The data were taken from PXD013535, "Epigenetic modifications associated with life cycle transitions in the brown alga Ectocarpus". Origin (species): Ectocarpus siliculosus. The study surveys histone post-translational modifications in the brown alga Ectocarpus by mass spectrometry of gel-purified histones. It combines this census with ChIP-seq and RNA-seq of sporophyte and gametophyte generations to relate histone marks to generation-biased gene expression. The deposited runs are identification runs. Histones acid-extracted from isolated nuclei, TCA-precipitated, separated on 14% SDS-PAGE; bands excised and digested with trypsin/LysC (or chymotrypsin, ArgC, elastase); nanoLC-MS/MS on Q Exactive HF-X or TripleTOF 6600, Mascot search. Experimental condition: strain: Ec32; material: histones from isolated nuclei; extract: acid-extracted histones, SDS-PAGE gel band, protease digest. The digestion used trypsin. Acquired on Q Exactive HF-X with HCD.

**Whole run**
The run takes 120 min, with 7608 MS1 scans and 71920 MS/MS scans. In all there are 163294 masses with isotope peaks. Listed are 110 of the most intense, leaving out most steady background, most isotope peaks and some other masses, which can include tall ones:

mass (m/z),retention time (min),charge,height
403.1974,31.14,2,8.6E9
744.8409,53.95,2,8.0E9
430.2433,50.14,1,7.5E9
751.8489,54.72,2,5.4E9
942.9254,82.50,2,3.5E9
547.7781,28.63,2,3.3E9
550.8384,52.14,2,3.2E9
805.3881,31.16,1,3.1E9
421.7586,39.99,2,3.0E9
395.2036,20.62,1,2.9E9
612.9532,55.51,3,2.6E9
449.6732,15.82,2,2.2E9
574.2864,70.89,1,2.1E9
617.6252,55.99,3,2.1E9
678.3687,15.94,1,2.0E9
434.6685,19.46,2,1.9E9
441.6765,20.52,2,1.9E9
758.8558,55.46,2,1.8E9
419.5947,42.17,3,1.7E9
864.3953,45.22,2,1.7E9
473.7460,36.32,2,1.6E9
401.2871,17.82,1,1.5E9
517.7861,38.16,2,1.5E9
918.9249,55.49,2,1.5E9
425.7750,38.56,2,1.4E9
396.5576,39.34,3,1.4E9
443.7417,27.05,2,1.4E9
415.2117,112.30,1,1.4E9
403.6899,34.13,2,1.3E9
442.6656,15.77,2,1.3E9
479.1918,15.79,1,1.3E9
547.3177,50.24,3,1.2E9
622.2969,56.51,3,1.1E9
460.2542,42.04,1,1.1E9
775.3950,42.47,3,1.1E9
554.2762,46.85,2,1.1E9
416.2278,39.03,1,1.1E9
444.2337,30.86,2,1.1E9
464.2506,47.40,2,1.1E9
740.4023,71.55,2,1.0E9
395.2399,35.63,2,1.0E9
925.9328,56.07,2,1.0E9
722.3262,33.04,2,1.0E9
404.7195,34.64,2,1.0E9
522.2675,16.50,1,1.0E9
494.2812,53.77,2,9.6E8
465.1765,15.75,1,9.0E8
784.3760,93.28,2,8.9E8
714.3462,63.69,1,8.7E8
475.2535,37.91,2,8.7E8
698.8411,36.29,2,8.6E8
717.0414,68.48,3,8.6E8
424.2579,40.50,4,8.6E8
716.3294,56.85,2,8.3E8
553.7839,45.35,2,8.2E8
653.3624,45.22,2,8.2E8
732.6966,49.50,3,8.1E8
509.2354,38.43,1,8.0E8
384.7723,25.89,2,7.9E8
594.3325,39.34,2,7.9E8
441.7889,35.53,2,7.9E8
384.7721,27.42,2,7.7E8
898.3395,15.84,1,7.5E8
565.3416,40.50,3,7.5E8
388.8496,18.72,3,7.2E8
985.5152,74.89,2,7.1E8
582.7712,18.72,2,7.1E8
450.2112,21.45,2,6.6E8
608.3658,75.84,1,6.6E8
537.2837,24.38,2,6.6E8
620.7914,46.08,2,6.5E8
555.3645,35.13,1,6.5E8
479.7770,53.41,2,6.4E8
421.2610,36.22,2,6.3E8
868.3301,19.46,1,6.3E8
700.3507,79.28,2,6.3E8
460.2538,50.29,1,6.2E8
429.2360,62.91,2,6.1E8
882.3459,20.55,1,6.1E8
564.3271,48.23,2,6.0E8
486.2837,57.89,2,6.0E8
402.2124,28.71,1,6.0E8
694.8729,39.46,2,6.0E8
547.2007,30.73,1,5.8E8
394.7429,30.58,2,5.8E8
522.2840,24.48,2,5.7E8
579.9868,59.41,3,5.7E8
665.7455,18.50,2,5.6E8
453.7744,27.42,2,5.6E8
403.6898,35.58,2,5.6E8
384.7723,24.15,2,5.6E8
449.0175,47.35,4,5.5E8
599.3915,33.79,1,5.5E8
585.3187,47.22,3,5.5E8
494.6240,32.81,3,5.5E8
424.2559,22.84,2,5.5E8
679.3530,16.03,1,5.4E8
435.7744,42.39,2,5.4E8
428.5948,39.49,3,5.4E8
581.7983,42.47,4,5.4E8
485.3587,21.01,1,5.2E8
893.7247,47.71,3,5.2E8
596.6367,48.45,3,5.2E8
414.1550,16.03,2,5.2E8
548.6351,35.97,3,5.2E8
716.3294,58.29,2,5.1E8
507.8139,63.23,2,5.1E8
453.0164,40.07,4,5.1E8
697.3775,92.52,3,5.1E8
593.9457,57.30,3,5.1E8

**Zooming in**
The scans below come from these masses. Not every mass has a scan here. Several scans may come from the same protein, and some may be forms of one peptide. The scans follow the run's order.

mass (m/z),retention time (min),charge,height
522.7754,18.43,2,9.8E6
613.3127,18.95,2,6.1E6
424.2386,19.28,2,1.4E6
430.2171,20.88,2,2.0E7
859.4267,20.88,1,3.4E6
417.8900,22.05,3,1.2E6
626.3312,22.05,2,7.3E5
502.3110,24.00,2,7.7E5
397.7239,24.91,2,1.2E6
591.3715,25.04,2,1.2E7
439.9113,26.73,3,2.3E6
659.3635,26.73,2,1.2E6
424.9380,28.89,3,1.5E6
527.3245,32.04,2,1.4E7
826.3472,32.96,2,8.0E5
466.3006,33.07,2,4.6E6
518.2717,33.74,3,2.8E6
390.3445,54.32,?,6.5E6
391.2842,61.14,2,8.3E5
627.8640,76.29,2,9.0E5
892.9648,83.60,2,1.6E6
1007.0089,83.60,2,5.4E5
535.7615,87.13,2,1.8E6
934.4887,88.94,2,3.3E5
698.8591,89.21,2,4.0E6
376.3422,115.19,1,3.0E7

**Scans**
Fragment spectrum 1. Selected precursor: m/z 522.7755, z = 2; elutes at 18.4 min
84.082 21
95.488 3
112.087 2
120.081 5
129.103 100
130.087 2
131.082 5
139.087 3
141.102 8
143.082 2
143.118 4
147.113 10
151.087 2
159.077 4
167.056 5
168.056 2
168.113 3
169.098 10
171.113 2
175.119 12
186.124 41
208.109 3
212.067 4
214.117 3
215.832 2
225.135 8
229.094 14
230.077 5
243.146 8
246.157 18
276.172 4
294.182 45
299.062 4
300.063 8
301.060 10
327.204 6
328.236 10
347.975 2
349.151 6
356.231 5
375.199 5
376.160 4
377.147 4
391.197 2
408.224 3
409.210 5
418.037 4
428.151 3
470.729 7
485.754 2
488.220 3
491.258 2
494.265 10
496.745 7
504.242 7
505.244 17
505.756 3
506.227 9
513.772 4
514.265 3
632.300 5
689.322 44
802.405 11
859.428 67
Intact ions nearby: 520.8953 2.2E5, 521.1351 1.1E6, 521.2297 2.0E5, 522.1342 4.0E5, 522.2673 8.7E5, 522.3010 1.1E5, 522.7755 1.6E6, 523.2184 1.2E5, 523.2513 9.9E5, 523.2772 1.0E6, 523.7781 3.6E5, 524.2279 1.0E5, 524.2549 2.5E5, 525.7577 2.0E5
Peak identities:
175.119	y1
246.157	y2
375.199	y3
504.242	y4
632.300	y5
689.322	y6
802.405	y7
859.428	y8
494.265	y9²⁺
186.124	b2
243.146	b3
356.231	b4
485.754	y9-NH3²⁺
168.113	b2-H2O
169.098	b2-NH3
225.135	b3-H2O
391.197	b8-H2O²⁺
328.236	a4
513.772	p-H2O²⁺
514.265	p-NH3²⁺
143.118	internal-GL-CO
171.113	internal-GL
84.082	imm. K-NH3
112.087	imm. R-NH3
Putative peptide: GKGLGQEEAR, probability 99%

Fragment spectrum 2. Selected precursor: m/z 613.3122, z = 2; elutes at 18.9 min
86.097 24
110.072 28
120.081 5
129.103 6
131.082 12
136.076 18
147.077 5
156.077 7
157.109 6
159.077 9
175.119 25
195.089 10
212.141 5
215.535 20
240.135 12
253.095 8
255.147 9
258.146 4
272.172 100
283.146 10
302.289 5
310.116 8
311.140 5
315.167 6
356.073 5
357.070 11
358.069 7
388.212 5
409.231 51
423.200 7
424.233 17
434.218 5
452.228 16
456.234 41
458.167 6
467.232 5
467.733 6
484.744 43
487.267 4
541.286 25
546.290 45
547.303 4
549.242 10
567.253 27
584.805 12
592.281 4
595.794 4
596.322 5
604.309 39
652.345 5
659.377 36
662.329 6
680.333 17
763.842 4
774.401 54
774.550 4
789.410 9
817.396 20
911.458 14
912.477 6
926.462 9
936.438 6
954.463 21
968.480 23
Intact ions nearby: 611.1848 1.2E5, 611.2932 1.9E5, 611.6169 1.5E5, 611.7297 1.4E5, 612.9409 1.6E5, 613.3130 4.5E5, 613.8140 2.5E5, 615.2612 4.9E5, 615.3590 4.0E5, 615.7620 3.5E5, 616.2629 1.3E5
Peak identities:
175.119	y1
272.172	y2
409.231	y3
911.458	y8
456.234	y8²⁺
968.480	y9
484.744	y9²⁺
817.396	b8
954.463	b9
157.109	y1-H2O
255.147	y2-NH3
936.438	b9-H2O
789.410	a8
926.462	a9
604.309	p-H2O²⁺
110.072	imm. H
Putative peptide: SR(me)GGDSSRHPR, probability 25%

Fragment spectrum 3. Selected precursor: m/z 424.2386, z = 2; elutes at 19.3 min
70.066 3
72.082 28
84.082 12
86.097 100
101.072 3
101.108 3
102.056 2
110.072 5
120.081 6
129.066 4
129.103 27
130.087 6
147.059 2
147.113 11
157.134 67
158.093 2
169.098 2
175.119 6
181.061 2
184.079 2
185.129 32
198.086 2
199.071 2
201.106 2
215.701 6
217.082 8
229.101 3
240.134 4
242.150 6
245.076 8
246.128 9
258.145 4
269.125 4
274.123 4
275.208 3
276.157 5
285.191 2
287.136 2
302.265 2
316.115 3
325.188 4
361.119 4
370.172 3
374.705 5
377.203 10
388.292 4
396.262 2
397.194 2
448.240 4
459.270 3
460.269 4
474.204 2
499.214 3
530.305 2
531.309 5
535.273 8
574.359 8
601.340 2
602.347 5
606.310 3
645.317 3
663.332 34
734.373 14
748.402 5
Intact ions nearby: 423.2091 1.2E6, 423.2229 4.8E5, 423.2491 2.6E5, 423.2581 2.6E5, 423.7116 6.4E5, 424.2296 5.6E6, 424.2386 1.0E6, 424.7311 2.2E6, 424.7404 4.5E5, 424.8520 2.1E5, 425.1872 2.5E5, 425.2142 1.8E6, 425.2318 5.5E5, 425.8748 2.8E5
Peak identities:
147.113	y1
275.208	y2
388.292	y3
574.359	y5
748.402	y6
374.705	y6²⁺
274.123	b2
129.103	y1-H2O
130.087	y1-NH3
246.128	a2
361.119	internal-C(pam)AD
474.204	internal-C(pam)ADL
72.082	imm. V
84.082	imm. K-NH3
86.097	imm. L/I
101.108	imm. K
Putative peptide: VC(pam)ADLKK, probability 35%; VC(pam)ADIKK, probability 35%
Leucine and isoleucine cannot be told apart here.

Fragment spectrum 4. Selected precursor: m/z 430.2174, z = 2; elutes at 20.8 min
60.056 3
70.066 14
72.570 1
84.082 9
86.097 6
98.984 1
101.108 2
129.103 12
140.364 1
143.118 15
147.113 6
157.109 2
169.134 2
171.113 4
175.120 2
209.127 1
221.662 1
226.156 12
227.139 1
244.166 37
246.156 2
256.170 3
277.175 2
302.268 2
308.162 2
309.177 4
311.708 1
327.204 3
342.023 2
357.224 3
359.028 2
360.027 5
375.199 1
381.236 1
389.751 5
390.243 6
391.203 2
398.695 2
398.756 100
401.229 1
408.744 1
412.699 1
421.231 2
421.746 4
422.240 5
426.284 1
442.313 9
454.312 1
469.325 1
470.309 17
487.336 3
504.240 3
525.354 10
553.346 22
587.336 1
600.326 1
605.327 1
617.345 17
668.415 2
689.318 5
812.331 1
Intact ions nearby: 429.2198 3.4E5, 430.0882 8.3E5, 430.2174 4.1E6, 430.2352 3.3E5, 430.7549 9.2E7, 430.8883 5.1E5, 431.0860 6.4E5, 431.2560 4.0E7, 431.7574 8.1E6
Against scan 1, this peptide measures about 185.12 Da lighter. Shared peaks include that scan's y1, y2, y3, y4 and y6. Moved by the same mass: scan 1's b4 to 171.113 (b2 here).
Peak identities:
175.120	y1
246.156	y2
375.199	y3
504.240	y4
689.318	y6
171.113	b2
157.109	y1-H2O
143.118	a2
86.097	imm. L/I
Putative peptide: GLGQEEAR, probability 90%
Likely interfering peptide: RVTIM(ox)PK/2 at m/z 430.76, with y1 147.113, y2 244.166, b3 357.224, y3 391.203, b4 470.309, b5 617.345

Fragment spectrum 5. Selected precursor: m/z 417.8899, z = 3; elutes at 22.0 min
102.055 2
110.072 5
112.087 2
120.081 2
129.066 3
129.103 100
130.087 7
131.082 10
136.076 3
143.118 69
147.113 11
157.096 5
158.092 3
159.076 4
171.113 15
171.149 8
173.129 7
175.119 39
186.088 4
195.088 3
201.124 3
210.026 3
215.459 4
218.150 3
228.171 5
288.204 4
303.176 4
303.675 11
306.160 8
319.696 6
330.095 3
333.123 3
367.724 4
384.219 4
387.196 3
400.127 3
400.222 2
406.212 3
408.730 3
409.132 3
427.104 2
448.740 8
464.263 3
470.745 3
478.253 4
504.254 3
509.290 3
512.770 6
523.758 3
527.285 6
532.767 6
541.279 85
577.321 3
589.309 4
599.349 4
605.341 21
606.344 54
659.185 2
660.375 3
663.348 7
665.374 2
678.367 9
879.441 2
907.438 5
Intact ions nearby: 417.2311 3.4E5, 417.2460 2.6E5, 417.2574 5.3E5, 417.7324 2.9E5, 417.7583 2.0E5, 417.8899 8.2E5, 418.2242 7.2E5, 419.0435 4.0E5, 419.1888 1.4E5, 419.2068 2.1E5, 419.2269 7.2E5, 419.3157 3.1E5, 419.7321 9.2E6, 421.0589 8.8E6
Peak identities:
175.119	y1
319.696	y5²⁺
384.219	y6²⁺
448.740	y7²⁺
512.770	y8²⁺
541.279	y9²⁺
171.113	b2
470.745	b9²⁺
158.092	y1-NH3
879.441	y7-NH3
504.254	y8-NH3²⁺
532.767	y9-NH3²⁺
589.309	y10-NH3²⁺
143.118	a2
186.088	internal-GQ
102.055	imm. E
110.072	imm. H
112.087	imm. R-NH3
Putative peptide: GLGQEEARVHR, probability 99%

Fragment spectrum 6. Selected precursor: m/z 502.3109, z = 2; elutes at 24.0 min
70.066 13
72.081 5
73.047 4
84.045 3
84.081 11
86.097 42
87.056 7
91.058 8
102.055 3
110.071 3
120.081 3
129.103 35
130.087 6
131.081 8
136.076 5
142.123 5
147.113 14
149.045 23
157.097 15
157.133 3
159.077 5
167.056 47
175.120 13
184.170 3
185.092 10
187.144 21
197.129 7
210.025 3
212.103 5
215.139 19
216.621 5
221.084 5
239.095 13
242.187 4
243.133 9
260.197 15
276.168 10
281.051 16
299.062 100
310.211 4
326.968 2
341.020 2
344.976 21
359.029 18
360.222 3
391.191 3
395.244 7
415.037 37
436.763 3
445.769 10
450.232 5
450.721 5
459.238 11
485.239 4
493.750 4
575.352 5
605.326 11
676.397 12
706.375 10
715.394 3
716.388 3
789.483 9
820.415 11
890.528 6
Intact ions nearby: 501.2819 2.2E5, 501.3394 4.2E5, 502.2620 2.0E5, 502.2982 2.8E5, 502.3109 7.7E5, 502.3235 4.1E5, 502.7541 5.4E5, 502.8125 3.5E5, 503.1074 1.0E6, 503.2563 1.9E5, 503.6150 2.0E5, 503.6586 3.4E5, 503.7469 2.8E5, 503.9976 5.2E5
Peak identities:
147.113	y1
360.222	y3
575.352	y5
676.397	y6
789.483	y7
395.244	y7²⁺
890.528	y8
445.769	y8²⁺
215.139	b2
129.103	y1-H2O
130.087	y1-NH3
436.763	y8-H2O²⁺
197.129	b2-H2O
310.211	b3-H2O
187.144	a2
72.081	imm. V
84.081	imm. K-NH3
86.097	imm. L/I
87.056	imm. N
Putative peptide: ITLTSKNVK, probability 95%

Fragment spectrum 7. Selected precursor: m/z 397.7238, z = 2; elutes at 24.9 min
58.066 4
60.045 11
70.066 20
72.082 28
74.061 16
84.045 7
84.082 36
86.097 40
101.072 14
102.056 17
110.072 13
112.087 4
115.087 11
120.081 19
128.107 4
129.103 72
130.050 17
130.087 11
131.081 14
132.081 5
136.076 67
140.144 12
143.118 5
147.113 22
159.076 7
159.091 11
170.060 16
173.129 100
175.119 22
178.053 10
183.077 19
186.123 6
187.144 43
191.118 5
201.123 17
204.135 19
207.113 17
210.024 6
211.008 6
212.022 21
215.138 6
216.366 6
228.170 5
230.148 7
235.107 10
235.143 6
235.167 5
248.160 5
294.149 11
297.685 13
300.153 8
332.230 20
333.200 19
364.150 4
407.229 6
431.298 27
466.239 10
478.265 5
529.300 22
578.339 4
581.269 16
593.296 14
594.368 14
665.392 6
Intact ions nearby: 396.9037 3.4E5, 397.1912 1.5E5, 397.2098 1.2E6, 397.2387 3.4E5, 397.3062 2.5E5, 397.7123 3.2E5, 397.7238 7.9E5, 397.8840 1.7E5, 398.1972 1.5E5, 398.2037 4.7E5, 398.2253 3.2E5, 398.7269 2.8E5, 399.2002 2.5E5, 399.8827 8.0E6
Peak identities:
147.113	y1
204.135	y2
332.230	y3
431.298	y4
297.685	y5²⁺
333.200	y6²⁺
130.050	b1
364.150	b3
129.103	y1-H2O
130.087	y1-NH3
186.123	y2-H2O
183.077	b2-H2O
102.056	a1
60.045	imm. S
72.082	imm. V
84.082	imm. K-NH3
136.076	imm. Y
Putative peptide: (ac)-SAYVKGK, probability 99%

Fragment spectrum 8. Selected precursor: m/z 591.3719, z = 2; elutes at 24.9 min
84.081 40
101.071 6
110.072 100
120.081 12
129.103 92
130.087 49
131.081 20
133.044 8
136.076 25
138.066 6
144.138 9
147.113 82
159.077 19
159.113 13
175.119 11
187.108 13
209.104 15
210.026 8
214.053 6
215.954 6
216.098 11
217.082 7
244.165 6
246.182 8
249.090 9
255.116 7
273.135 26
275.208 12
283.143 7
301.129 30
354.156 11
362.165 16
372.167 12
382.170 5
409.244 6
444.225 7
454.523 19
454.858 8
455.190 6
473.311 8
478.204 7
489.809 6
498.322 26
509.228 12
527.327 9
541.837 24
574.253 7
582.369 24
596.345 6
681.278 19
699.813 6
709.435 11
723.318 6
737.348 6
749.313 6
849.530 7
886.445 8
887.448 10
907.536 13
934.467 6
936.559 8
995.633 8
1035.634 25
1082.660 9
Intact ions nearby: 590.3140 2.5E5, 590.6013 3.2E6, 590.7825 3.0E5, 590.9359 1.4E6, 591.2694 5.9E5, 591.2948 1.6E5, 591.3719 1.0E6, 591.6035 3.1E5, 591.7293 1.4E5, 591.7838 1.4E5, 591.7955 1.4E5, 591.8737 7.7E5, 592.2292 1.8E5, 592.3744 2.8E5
Peak identities:
147.113	y1
275.208	y2
473.311	y4
995.633	y9
498.322	y9²⁺
1082.660	y10
541.837	y10²⁺
187.108	b2
596.345	b6
709.435	b7
907.536	b9
1035.634	b10
129.103	y1-H2O
130.087	y1-NH3
489.809	y9-NH3²⁺
159.113	a2
582.369	p-H2O²⁺
84.081	imm. K-NH3
Putative peptide: VSGPVRLPTKK, probability 80%

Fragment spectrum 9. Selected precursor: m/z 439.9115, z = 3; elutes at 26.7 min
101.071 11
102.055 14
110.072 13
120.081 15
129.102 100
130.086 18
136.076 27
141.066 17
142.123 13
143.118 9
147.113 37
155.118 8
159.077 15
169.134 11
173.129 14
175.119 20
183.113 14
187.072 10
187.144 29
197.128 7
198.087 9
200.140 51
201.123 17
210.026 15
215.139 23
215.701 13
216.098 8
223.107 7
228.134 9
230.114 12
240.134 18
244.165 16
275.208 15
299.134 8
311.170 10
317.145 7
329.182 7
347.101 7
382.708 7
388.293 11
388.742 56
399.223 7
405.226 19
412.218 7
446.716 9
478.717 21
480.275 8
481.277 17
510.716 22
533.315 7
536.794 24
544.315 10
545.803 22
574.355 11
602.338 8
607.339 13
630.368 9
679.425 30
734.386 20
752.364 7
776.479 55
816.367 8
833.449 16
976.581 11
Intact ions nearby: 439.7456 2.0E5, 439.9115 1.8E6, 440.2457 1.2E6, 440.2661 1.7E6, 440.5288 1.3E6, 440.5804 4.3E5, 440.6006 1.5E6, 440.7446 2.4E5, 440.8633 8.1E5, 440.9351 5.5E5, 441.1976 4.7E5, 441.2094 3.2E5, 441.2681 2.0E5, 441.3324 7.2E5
Peak identities:
147.113	y1
275.208	y2
388.293	y3
574.355	y5
734.386	y6
833.449	y7
481.277	y8²⁺
545.803	y9²⁺
602.338	y10²⁺
228.134	b2
129.102	y1-H2O
130.086	y1-NH3
536.794	y9-H2O²⁺
200.140	a2
329.182	a3
347.101	internal-C(cam)AD
102.055	imm. E
Putative peptide: NLEKVC(cam)ADLKK, probability 99%

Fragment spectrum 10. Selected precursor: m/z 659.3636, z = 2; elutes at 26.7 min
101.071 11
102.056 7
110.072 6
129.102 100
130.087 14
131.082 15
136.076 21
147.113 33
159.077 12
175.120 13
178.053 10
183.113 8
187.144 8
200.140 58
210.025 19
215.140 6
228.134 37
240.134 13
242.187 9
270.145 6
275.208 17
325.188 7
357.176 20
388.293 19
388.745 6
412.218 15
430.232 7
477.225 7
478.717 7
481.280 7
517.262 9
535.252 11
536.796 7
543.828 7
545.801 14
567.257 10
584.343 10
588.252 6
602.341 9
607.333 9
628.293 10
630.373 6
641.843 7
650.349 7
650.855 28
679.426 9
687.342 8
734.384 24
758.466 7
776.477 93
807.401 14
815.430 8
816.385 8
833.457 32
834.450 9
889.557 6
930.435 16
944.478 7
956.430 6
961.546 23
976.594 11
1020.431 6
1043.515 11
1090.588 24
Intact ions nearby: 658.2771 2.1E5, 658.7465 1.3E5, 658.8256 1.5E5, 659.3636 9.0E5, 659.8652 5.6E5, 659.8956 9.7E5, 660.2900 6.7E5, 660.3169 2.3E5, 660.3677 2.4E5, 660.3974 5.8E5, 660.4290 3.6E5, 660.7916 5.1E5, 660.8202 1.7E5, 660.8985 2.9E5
Same neutral mass as scan 9, at another charge and at about the same time. Recurring here: scan 9's y1, y2, y3, y6, y7, y8²⁺, y9²⁺ and y10²⁺.
Peak identities:
147.113	y1
275.208	y2
388.293	y3
734.384	y6
833.457	y7
961.546	y8
481.280	y8²⁺
1090.588	y9
545.801	y9²⁺
602.341	y10²⁺
228.134	b2
357.176	b3
584.343	b5
930.435	b8
1043.515	b9
129.102	y1-H2O
130.087	y1-NH3
536.796	y9-H2O²⁺
200.140	a2
650.349	p-H2O²⁺
650.855	p-NH3²⁺
242.187	internal-LK
102.056	imm. E
Putative peptide: NLEKVC(cam)ADLKK, probability 99%
Likely interfering peptide: LTQSLPPGLHKK/2 at m/z 659.90, with b2 215.140, b4 430.232, y6 679.426, y7 776.477, y8 889.557, y9 976.594

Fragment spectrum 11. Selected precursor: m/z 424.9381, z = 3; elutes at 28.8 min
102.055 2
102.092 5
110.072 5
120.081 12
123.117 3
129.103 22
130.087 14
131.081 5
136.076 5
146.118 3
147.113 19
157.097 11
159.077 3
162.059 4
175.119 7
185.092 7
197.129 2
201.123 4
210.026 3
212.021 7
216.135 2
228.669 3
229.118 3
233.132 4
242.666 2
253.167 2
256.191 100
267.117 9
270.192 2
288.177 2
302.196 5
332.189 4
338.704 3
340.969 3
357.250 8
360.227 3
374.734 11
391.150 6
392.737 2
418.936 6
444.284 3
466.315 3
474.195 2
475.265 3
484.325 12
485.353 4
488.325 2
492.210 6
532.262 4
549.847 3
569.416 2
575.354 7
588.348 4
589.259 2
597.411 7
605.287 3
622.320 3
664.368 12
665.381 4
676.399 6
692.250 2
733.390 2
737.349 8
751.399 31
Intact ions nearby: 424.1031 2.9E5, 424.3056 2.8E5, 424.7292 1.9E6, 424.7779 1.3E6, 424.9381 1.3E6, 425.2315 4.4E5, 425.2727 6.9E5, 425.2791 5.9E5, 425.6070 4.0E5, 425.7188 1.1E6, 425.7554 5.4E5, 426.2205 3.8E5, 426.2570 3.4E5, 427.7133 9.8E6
Relative to scan 6, the neutral mass is about 269.19 Da heavier. Shared peaks include scan 6's y1, y3, y5 and y6. Moved by the same mass: scan 6's b2 to 484.325 (b4 here).
Peak identities:
147.113	y1
360.227	y3
488.325	y4
575.354	y5
288.177	y5²⁺
676.399	y6
338.704	y6²⁺
270.192	b2
484.325	b4
242.666	b4²⁺
597.411	b5
129.103	y1-H2O
130.087	y1-NH3
253.167	b2-NH3
466.315	b4-H2O
569.416	a5
418.936	p-H2O³⁺
Putative peptide: IRITLTSKNVK, probability 99%

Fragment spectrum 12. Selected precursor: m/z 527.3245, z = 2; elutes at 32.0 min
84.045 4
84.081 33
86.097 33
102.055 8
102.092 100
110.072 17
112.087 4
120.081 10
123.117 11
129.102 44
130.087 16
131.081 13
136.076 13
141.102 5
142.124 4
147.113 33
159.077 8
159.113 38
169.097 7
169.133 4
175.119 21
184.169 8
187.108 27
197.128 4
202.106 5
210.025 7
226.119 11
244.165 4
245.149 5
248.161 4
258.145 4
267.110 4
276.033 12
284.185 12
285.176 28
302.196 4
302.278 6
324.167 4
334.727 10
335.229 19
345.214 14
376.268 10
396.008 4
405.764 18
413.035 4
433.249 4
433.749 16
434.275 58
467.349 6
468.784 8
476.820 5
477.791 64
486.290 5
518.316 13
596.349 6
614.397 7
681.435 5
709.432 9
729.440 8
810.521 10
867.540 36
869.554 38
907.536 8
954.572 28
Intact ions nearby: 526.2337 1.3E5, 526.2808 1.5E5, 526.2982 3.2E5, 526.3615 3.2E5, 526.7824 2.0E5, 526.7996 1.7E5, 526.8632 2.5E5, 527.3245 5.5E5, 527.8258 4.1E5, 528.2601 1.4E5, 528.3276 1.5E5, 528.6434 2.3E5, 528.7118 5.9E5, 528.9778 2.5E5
Peak identities:
147.113	y1
248.161	y2
345.214	y3
614.397	y5
810.521	y7
405.764	y7²⁺
867.540	y8
434.275	y8²⁺
954.572	y9
477.791	y9²⁺
187.108	b2
596.349	b6
709.432	b7
907.536	b9
129.102	y1-H2O
130.087	y1-NH3
468.784	y9-H2O²⁺
169.097	b2-H2O
226.119	b3-H2O
159.113	a2
518.316	p-H2O²⁺
169.133	internal-PV-CO
197.128	internal-PV
84.081	imm. K-NH3
86.097	imm. L/I
112.087	imm. R-NH3
Putative peptide: VSGPVRLPTK, probability 99%

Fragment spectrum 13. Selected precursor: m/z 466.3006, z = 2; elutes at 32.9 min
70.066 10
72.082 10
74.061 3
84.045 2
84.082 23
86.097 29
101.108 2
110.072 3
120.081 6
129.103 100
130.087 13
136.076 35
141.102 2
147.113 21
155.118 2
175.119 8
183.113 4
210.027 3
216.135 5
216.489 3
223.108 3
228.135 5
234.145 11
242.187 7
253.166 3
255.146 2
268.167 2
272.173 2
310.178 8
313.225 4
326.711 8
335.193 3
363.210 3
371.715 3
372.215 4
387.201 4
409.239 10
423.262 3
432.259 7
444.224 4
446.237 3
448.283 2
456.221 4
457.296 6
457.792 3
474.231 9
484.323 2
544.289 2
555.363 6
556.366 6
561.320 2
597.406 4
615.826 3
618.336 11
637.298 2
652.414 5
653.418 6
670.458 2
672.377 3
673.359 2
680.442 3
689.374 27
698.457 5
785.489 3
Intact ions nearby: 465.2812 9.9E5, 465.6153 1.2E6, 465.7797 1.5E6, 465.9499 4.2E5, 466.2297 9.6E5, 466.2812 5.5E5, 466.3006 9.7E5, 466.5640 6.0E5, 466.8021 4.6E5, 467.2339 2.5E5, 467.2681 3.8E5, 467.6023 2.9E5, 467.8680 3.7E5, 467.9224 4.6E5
Against scan 11, the neutral mass is about 341.21 Da lighter. Shared peaks include scan 11's b4, b5 and y1. Shifted by that mass: scan 11's y5 to 234.145 (y2 here), y6 to 335.193 (y3 here).
Peak identities:
147.113	y1
234.145	y2
335.193	y3
484.323	b4
597.406	b5
698.457	b6
785.489	b7
129.103	y1-H2O
130.087	y1-NH3
216.135	y2-H2O
253.166	b2-NH3
680.442	b6-H2O
670.458	a6
457.296	p-H2O²⁺
457.792	p-NH3²⁺
74.061	imm. T
84.082	imm. K-NH3
86.097	imm. L/I
101.108	imm. K
Putative peptide: IRITLTSK, probability 95%
Likely interfering peptide: RTESYSSYIYK/3 at m/z 466.23, with y2 310.178, b3 387.201, y3 423.262, b4 474.231, b5 637.298, y5 673.359

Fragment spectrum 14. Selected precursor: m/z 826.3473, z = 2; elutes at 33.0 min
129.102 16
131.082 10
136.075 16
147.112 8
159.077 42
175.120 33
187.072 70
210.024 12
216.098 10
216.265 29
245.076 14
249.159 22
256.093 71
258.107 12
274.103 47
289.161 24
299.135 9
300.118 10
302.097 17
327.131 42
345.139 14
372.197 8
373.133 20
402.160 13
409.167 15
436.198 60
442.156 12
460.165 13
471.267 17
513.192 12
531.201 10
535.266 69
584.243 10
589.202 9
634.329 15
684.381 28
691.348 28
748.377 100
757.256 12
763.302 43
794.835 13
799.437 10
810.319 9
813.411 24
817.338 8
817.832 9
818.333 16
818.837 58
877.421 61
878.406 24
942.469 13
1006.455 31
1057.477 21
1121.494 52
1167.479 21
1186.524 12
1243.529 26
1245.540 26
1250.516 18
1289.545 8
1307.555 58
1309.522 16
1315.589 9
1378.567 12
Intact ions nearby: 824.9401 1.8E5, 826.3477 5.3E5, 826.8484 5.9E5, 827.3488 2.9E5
Peak identities:
175.120	y1
289.161	y2
436.198	y3
535.266	y4
634.329	y5
691.348	y6
748.377	y7
877.421	y8
1006.455	y9
1121.494	y10
1250.516	y11
1307.555	y12
1378.567	y13
187.072	b2
274.103	b3
345.139	b4
402.160	b5
531.201	b6
372.197	y3-CH4SO
471.267	y4-CH4SO
684.381	y7-CH4SO
1186.524	y11-CH4SO
1289.545	y12-H2O
256.093	b3-H2O
327.131	b4-H2O
513.192	b6-H2O
757.256	b8-H2O
159.077	a2
817.338	p-H2O²⁺
817.832	p-NH3²⁺
216.098	internal-SAG
245.076	internal-ED
258.107	internal-AGE
302.097	internal-GED
373.133	internal-AGED
818.333	p-NH3²⁺ isotope
Putative peptide: DASAGEDEEGGVVM(ox)NR, probability 99%

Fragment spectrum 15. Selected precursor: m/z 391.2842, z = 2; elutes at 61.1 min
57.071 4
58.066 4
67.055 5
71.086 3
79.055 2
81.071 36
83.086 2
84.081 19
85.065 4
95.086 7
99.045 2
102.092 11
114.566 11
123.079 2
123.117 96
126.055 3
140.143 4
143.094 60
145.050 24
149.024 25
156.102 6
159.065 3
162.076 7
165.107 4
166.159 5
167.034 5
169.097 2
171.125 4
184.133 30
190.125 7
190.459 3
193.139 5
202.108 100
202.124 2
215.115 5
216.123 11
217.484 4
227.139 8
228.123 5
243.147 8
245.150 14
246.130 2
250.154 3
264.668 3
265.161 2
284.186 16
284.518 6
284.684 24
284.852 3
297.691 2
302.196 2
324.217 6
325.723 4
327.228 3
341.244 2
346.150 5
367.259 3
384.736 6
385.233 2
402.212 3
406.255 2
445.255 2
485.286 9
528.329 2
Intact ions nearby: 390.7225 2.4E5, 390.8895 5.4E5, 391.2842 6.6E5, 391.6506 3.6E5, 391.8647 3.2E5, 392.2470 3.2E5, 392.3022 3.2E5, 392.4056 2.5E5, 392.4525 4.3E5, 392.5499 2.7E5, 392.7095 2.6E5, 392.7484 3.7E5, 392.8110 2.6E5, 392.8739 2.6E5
Peak identities: no assignments
Putative peptide: not identified

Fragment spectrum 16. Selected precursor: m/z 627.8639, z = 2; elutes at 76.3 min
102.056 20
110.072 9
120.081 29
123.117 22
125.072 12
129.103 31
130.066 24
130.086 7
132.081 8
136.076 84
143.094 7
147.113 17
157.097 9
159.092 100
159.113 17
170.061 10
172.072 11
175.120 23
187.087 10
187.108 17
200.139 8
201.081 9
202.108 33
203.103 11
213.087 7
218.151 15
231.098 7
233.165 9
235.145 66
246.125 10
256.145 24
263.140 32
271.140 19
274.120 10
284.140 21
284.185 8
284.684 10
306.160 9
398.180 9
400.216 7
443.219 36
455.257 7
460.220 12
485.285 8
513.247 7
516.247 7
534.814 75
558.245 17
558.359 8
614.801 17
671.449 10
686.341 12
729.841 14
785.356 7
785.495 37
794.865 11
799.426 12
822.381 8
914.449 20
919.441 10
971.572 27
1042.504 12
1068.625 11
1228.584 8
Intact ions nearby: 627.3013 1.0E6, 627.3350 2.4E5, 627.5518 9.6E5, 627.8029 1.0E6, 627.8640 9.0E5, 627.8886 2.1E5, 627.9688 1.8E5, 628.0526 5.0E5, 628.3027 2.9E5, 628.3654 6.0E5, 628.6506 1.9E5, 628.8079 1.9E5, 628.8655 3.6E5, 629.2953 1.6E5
Peak identities:
147.113	y1
218.151	y2
558.359	y5
671.449	y6
785.495	y7
971.572	y8
1068.625	y9
534.814	y9²⁺
187.108	b2
129.103	y1-H2O
130.086	y1-NH3
200.139	y2-H2O
159.113	a2
159.092	imm. W
Putative peptide: VSPWNLNLLAK, probability 99%
Likely interfering peptide: VYVGNLSWETEWQDLKDHMR/4 at m/z 627.30, with y1 175.120, b2 263.140, y2 306.160, y3 443.219, y4 558.245, y5 686.341, y6 799.426, y7 914.449

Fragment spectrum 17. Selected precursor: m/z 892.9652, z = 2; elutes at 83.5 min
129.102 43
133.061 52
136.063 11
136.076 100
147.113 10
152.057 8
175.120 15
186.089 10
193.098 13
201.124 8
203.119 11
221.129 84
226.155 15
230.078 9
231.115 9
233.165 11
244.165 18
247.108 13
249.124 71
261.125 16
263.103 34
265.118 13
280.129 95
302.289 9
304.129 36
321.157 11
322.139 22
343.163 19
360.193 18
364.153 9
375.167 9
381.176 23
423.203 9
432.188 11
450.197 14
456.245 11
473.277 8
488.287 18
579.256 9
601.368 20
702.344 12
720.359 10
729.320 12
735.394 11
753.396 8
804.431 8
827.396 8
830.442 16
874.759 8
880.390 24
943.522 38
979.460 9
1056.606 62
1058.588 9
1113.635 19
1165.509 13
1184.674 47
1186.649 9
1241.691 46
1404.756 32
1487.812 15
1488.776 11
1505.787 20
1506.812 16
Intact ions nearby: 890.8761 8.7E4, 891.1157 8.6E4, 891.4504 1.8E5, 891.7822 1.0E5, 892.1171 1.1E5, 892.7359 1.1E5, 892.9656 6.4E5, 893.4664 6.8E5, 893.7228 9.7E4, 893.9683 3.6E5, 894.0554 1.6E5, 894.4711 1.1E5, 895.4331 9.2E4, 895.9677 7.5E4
Peak identities:
133.061	y1
280.129	y2
381.176	y3
729.320	y7
226.155	b2
488.287	b4
601.368	b5
830.442	b7
943.522	b8
1056.606	b9
1113.635	b10
1184.674	b11
1241.691	b12
1404.756	b13
1505.787	b14
753.396	b14²⁺
263.103	y2-NH3
364.153	y3-NH3
1488.776	b14-NH3
186.089	internal-GAG
221.129	internal-TF-CO
230.078	internal-ND
231.115	internal-TF-H2O
247.108	internal-YT-H2O
249.124	internal-TF
261.125	internal-PY
265.118	internal-YT
304.129	internal-GYT-H2O
322.139	internal-GYT
343.163	internal-IND
360.193	internal-PYV
456.245	internal-INDL
473.277	internal-PYVI
702.344	internal-PYVIND
136.076	imm. Y
Putative peptide: KPYVINDLLGAGYTFN, probability 99%

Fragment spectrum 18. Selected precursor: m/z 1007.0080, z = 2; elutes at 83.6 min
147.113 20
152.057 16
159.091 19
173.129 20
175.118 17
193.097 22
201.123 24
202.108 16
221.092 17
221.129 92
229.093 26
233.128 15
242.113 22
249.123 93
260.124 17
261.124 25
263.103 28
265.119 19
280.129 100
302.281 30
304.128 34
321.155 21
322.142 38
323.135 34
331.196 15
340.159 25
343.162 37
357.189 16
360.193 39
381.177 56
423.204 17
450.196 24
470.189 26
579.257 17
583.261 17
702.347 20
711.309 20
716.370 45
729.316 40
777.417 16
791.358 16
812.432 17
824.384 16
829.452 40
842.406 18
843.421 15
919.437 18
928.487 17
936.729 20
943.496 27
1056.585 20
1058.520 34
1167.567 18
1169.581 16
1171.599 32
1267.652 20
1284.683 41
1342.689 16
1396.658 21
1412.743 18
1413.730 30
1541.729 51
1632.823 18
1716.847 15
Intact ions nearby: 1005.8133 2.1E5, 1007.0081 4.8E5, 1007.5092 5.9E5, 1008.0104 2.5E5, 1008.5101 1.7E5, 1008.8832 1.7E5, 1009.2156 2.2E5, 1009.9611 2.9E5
Relative to scan 17, this peptide measures about 228.09 Da heavier. The two peak together, so the shorter may have broken off the longer in the ion source. The peaks in common include scan 17's y2, y3 and y7. Shifted by that mass: scan 17's b4 to 716.370 (b6 here), b5 to 829.452 (b7 here), b7 to 1058.520 (b9 here), b8 to 1171.599 (b10 here), b9 to 1284.683 (b11 here).
Peak identities:
280.129	y2
381.177	y3
729.316	y7
842.406	y8
229.093	b2
357.189	b3
716.370	b6
829.452	b7
943.496	b8
1058.520	b9
1171.599	b10
1284.683	b11
1412.743	b13
1632.823	b15
263.103	y2-NH3
583.261	y5-H2O
711.309	y7-H2O
824.384	y8-H2O
340.159	b3-NH3
812.432	b7-NH3
1267.652	b11-NH3
1716.847	b16-NH3
343.162	internal-IND
360.193	internal-PYV
702.347	internal-PYVIND
Putative peptide: NNKPYVINDLLGAGYTFN, probability 99%

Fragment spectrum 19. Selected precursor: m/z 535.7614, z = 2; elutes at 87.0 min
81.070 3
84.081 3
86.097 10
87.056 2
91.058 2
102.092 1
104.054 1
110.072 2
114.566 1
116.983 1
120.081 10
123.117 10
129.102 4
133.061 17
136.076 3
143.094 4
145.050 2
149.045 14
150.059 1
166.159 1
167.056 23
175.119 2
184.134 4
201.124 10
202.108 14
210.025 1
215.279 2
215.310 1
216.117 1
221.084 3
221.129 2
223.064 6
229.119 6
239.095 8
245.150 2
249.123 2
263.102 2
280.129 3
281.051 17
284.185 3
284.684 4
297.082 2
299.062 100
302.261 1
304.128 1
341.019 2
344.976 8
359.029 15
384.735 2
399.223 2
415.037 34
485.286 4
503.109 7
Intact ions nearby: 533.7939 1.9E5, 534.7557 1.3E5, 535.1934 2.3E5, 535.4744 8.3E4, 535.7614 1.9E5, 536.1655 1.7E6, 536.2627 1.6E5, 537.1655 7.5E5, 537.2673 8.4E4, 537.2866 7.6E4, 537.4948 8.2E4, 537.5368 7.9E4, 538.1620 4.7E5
Against scan 17, the neutral mass is about 714.41 Da lighter. Recurring here: scan 17's y1 and y2. Shifted by that mass: that scan's b8 to 229.119 (b2 here), b10 to 399.223 (b4 here).
Peak identities:
133.061	y1
280.129	y2
229.119	b2
399.223	b4
263.102	y2-NH3
201.124	a2
86.097	imm. L/I
87.056	imm. N
120.081	imm. F
136.076	imm. Y
Putative peptide: DLLGAGYTFN, probability 60%

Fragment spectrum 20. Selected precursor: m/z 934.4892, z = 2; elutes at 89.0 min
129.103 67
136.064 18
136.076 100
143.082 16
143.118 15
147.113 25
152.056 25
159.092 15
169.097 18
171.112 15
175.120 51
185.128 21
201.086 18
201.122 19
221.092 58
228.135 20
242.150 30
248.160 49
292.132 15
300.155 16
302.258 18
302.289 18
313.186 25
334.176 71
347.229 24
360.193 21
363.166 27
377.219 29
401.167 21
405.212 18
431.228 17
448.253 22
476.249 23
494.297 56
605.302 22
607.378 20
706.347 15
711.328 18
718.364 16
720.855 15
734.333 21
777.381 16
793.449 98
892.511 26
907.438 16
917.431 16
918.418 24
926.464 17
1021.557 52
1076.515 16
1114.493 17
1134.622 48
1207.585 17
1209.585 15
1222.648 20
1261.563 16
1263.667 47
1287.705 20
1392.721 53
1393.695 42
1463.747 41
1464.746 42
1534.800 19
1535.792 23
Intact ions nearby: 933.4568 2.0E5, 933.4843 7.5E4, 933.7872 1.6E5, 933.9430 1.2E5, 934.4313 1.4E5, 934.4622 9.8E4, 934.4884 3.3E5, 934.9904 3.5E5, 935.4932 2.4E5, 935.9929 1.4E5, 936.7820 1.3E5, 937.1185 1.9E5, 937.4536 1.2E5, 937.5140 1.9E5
Peak identities:
147.113	y1
248.160	y2
347.229	y3
494.297	y4
607.378	y5
793.449	y7
892.511	y8
1021.557	y9
1263.667	y11
1392.721	y12
1463.747	y13
1534.800	y14
221.092	b2
334.176	b3
405.212	b4
476.249	b5
734.333	b7
129.103	y1-H2O
377.219	a4
448.253	a5
143.082	internal-AA
143.118	internal-GL-CO
171.112	internal-GL
185.128	internal-LA
201.086	internal-AE
201.122	internal-VT
242.150	internal-GLA
300.155	internal-GEI
313.186	internal-GLAA
401.167	internal-AAEE
136.076	imm. Y
1464.746	y13 isotope
1535.792	y14 isotope
Putative peptide: YGLAAEELEVGEIFVTK, probability 99%

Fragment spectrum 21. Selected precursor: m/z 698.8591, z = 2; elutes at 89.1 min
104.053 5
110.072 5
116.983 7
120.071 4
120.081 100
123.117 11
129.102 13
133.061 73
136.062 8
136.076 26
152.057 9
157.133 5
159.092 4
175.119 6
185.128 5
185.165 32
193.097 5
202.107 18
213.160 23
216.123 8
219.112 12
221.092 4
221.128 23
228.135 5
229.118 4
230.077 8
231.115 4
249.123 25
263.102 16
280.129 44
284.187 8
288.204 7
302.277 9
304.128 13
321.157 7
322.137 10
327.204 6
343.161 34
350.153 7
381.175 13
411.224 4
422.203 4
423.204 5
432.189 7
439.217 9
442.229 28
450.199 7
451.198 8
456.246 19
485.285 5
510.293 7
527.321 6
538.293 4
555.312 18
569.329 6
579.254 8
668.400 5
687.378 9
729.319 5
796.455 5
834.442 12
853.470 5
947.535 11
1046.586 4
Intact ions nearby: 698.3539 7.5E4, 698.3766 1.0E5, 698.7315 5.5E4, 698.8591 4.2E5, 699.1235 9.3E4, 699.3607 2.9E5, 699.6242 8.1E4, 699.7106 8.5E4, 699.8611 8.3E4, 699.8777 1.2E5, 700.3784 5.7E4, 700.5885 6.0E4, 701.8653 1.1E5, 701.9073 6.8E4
Compared with scan 17, the neutral mass is about 388.21 Da lighter. Recurring here: that scan's y1, y2, y3 and y7. Shifted by that mass: that scan's b5 to 213.160 (b2 here), b7 to 442.229 (b4 here), b8 to 555.312 (b5 here), b9 to 668.400 (b6 here), b11 to 796.455 (b8 here).
Peak identities:
133.061	y1
280.129	y2
381.175	y3
729.319	y7
213.160	b2
327.204	b3
442.229	b4
555.312	b5
668.400	b6
796.455	b8
853.470	b9
263.102	y2-NH3
185.165	a2
527.321	a5
193.097	internal-GY-CO
221.092	internal-GY
221.128	internal-TF-CO
228.135	internal-IN
229.118	internal-DL
230.077	internal-ND
249.123	internal-TF
304.128	internal-GYT-H2O
322.137	internal-GYT
343.161	internal-IND
456.246	internal-INDL
120.081	imm. F
136.076	imm. Y
Putative peptide: VINDLLGAGYTFN, probability 99%

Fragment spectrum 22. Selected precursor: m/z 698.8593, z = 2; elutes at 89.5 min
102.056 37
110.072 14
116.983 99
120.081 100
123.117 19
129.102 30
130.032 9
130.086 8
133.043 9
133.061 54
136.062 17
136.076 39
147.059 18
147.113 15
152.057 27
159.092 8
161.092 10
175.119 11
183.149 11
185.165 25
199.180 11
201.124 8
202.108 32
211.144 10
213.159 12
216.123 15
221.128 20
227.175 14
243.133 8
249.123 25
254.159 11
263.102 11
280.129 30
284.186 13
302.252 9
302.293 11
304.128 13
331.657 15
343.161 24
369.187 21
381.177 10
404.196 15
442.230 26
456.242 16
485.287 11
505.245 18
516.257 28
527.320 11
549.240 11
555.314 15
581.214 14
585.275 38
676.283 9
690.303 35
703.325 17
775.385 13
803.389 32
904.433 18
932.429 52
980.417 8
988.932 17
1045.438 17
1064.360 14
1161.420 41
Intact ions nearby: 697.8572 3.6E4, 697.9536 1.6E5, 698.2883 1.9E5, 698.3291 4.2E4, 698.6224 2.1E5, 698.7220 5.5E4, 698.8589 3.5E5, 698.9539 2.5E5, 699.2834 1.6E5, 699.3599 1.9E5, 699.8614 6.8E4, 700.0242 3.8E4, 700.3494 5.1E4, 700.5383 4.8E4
The same precursor as scan 21 and at about the same time. Shared peaks include that scan's b2, b4, b5, y1, y2 and y3.
Peak identities:
133.061	y1
280.129	y2
381.177	y3
213.159	b2
442.230	b4
555.314	b5
263.102	y2-NH3
185.165	a2
527.320	a5
343.161	internal-IND
456.242	internal-INDL
120.081	imm. F
136.076	imm. Y
Putative peptide: VINDLLGAGYTFN, probability 90%

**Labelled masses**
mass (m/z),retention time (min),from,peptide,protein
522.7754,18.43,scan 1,GKGLGQEEAR,Small ribosomal subunit protein uS10 domain-containing protein (D7FM69)
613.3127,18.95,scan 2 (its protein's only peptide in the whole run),SR(me)GGDSSRHPR (only a guess),"Uncharacterized protein (D7FXP6), if the peptide is right (rests on one peptide)"
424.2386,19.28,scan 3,VC(pam)ADLKK (only a guess),"Small ribosomal subunit protein uS10 domain-containing protein (D7FM69), if the peptide is right"
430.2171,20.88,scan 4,GLGQEEAR,Small ribosomal subunit protein uS10 domain-containing protein (D7FM69)
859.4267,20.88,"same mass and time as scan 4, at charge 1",GLGQEEAR,Small ribosomal subunit protein uS10 domain-containing protein (D7FM69)
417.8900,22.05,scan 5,GLGQEEARVHR,Small ribosomal subunit protein uS10 domain-containing protein (D7FM69)
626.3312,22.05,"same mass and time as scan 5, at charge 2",GLGQEEARVHR,Small ribosomal subunit protein uS10 domain-containing protein (D7FM69)
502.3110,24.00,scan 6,ITLTSKNVK,Small ribosomal subunit protein uS10 domain-containing protein (D7FM69)
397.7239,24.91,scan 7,(ac)-SAYVKGK,Small ribosomal subunit protein uS10 domain-containing protein (D7FM69)
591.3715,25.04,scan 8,VSGPVRLPTKK (uncertain),"Small ribosomal subunit protein uS10 domain-containing protein (D7FM69), if the peptide is right"
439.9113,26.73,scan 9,NLEKVC(cam)ADLKK,Small ribosomal subunit protein uS10 domain-containing protein (D7FM69)
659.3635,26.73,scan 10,NLEKVC(cam)ADLKK,Small ribosomal subunit protein uS10 domain-containing protein (D7FM69)
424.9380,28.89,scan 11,IRITLTSKNVK,Small ribosomal subunit protein uS10 domain-containing protein (D7FM69)
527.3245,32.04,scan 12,VSGPVRLPTK,Small ribosomal subunit protein uS10 domain-containing protein (D7FM69)
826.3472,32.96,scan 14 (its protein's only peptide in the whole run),DASAGEDEEGGVVM(ox)NR,DAD (rests on one peptide)
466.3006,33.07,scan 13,IRITLTSK,Small ribosomal subunit protein uS10 domain-containing protein (D7FM69)
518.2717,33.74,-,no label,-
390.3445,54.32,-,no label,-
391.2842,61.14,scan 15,no label,-
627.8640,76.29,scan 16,VSPWNLNLLAK,50S ribosomal protein L22 (D8LI12)
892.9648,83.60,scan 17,KPYVINDLLGAGYTFN,LHCP48
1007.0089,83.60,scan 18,NNKPYVINDLLGAGYTFN,LHCP48
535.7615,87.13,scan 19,DLLGAGYTFN (uncertain),"LHCP48, if the peptide is right"
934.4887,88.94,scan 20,YGLAAEELEVGEIFVTK,50S ribosomal protein L22 (D8LI12)
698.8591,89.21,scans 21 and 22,VINDLLGAGYTFN,LHCP48
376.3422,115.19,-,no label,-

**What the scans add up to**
- Scans 1, 4, 5, 6, 7, 9, 10, 11, 12 and 13: 9 peptides of Small ribosomal subunit protein uS10 domain-containing protein (Esi_0164_0028, D7FM69). These scans cover residues 2-41 and 50-59 of its 121 residues. Scans 3 and 8 may belong here too.
- Scans 16 and 20: 2 peptides of 50S ribosomal protein L22 (Esi_0201_0001, D8LI12). These scans cover residues 55-65 and 105-121 of its 192 residues.
- Scans 17, 18, 21 and 22: 3 peptides of Light harvesting complex protein (LHCP48, D8LNK6). These scans cover residues 360-377 of its 377 residues. Scan 19 may belong here too.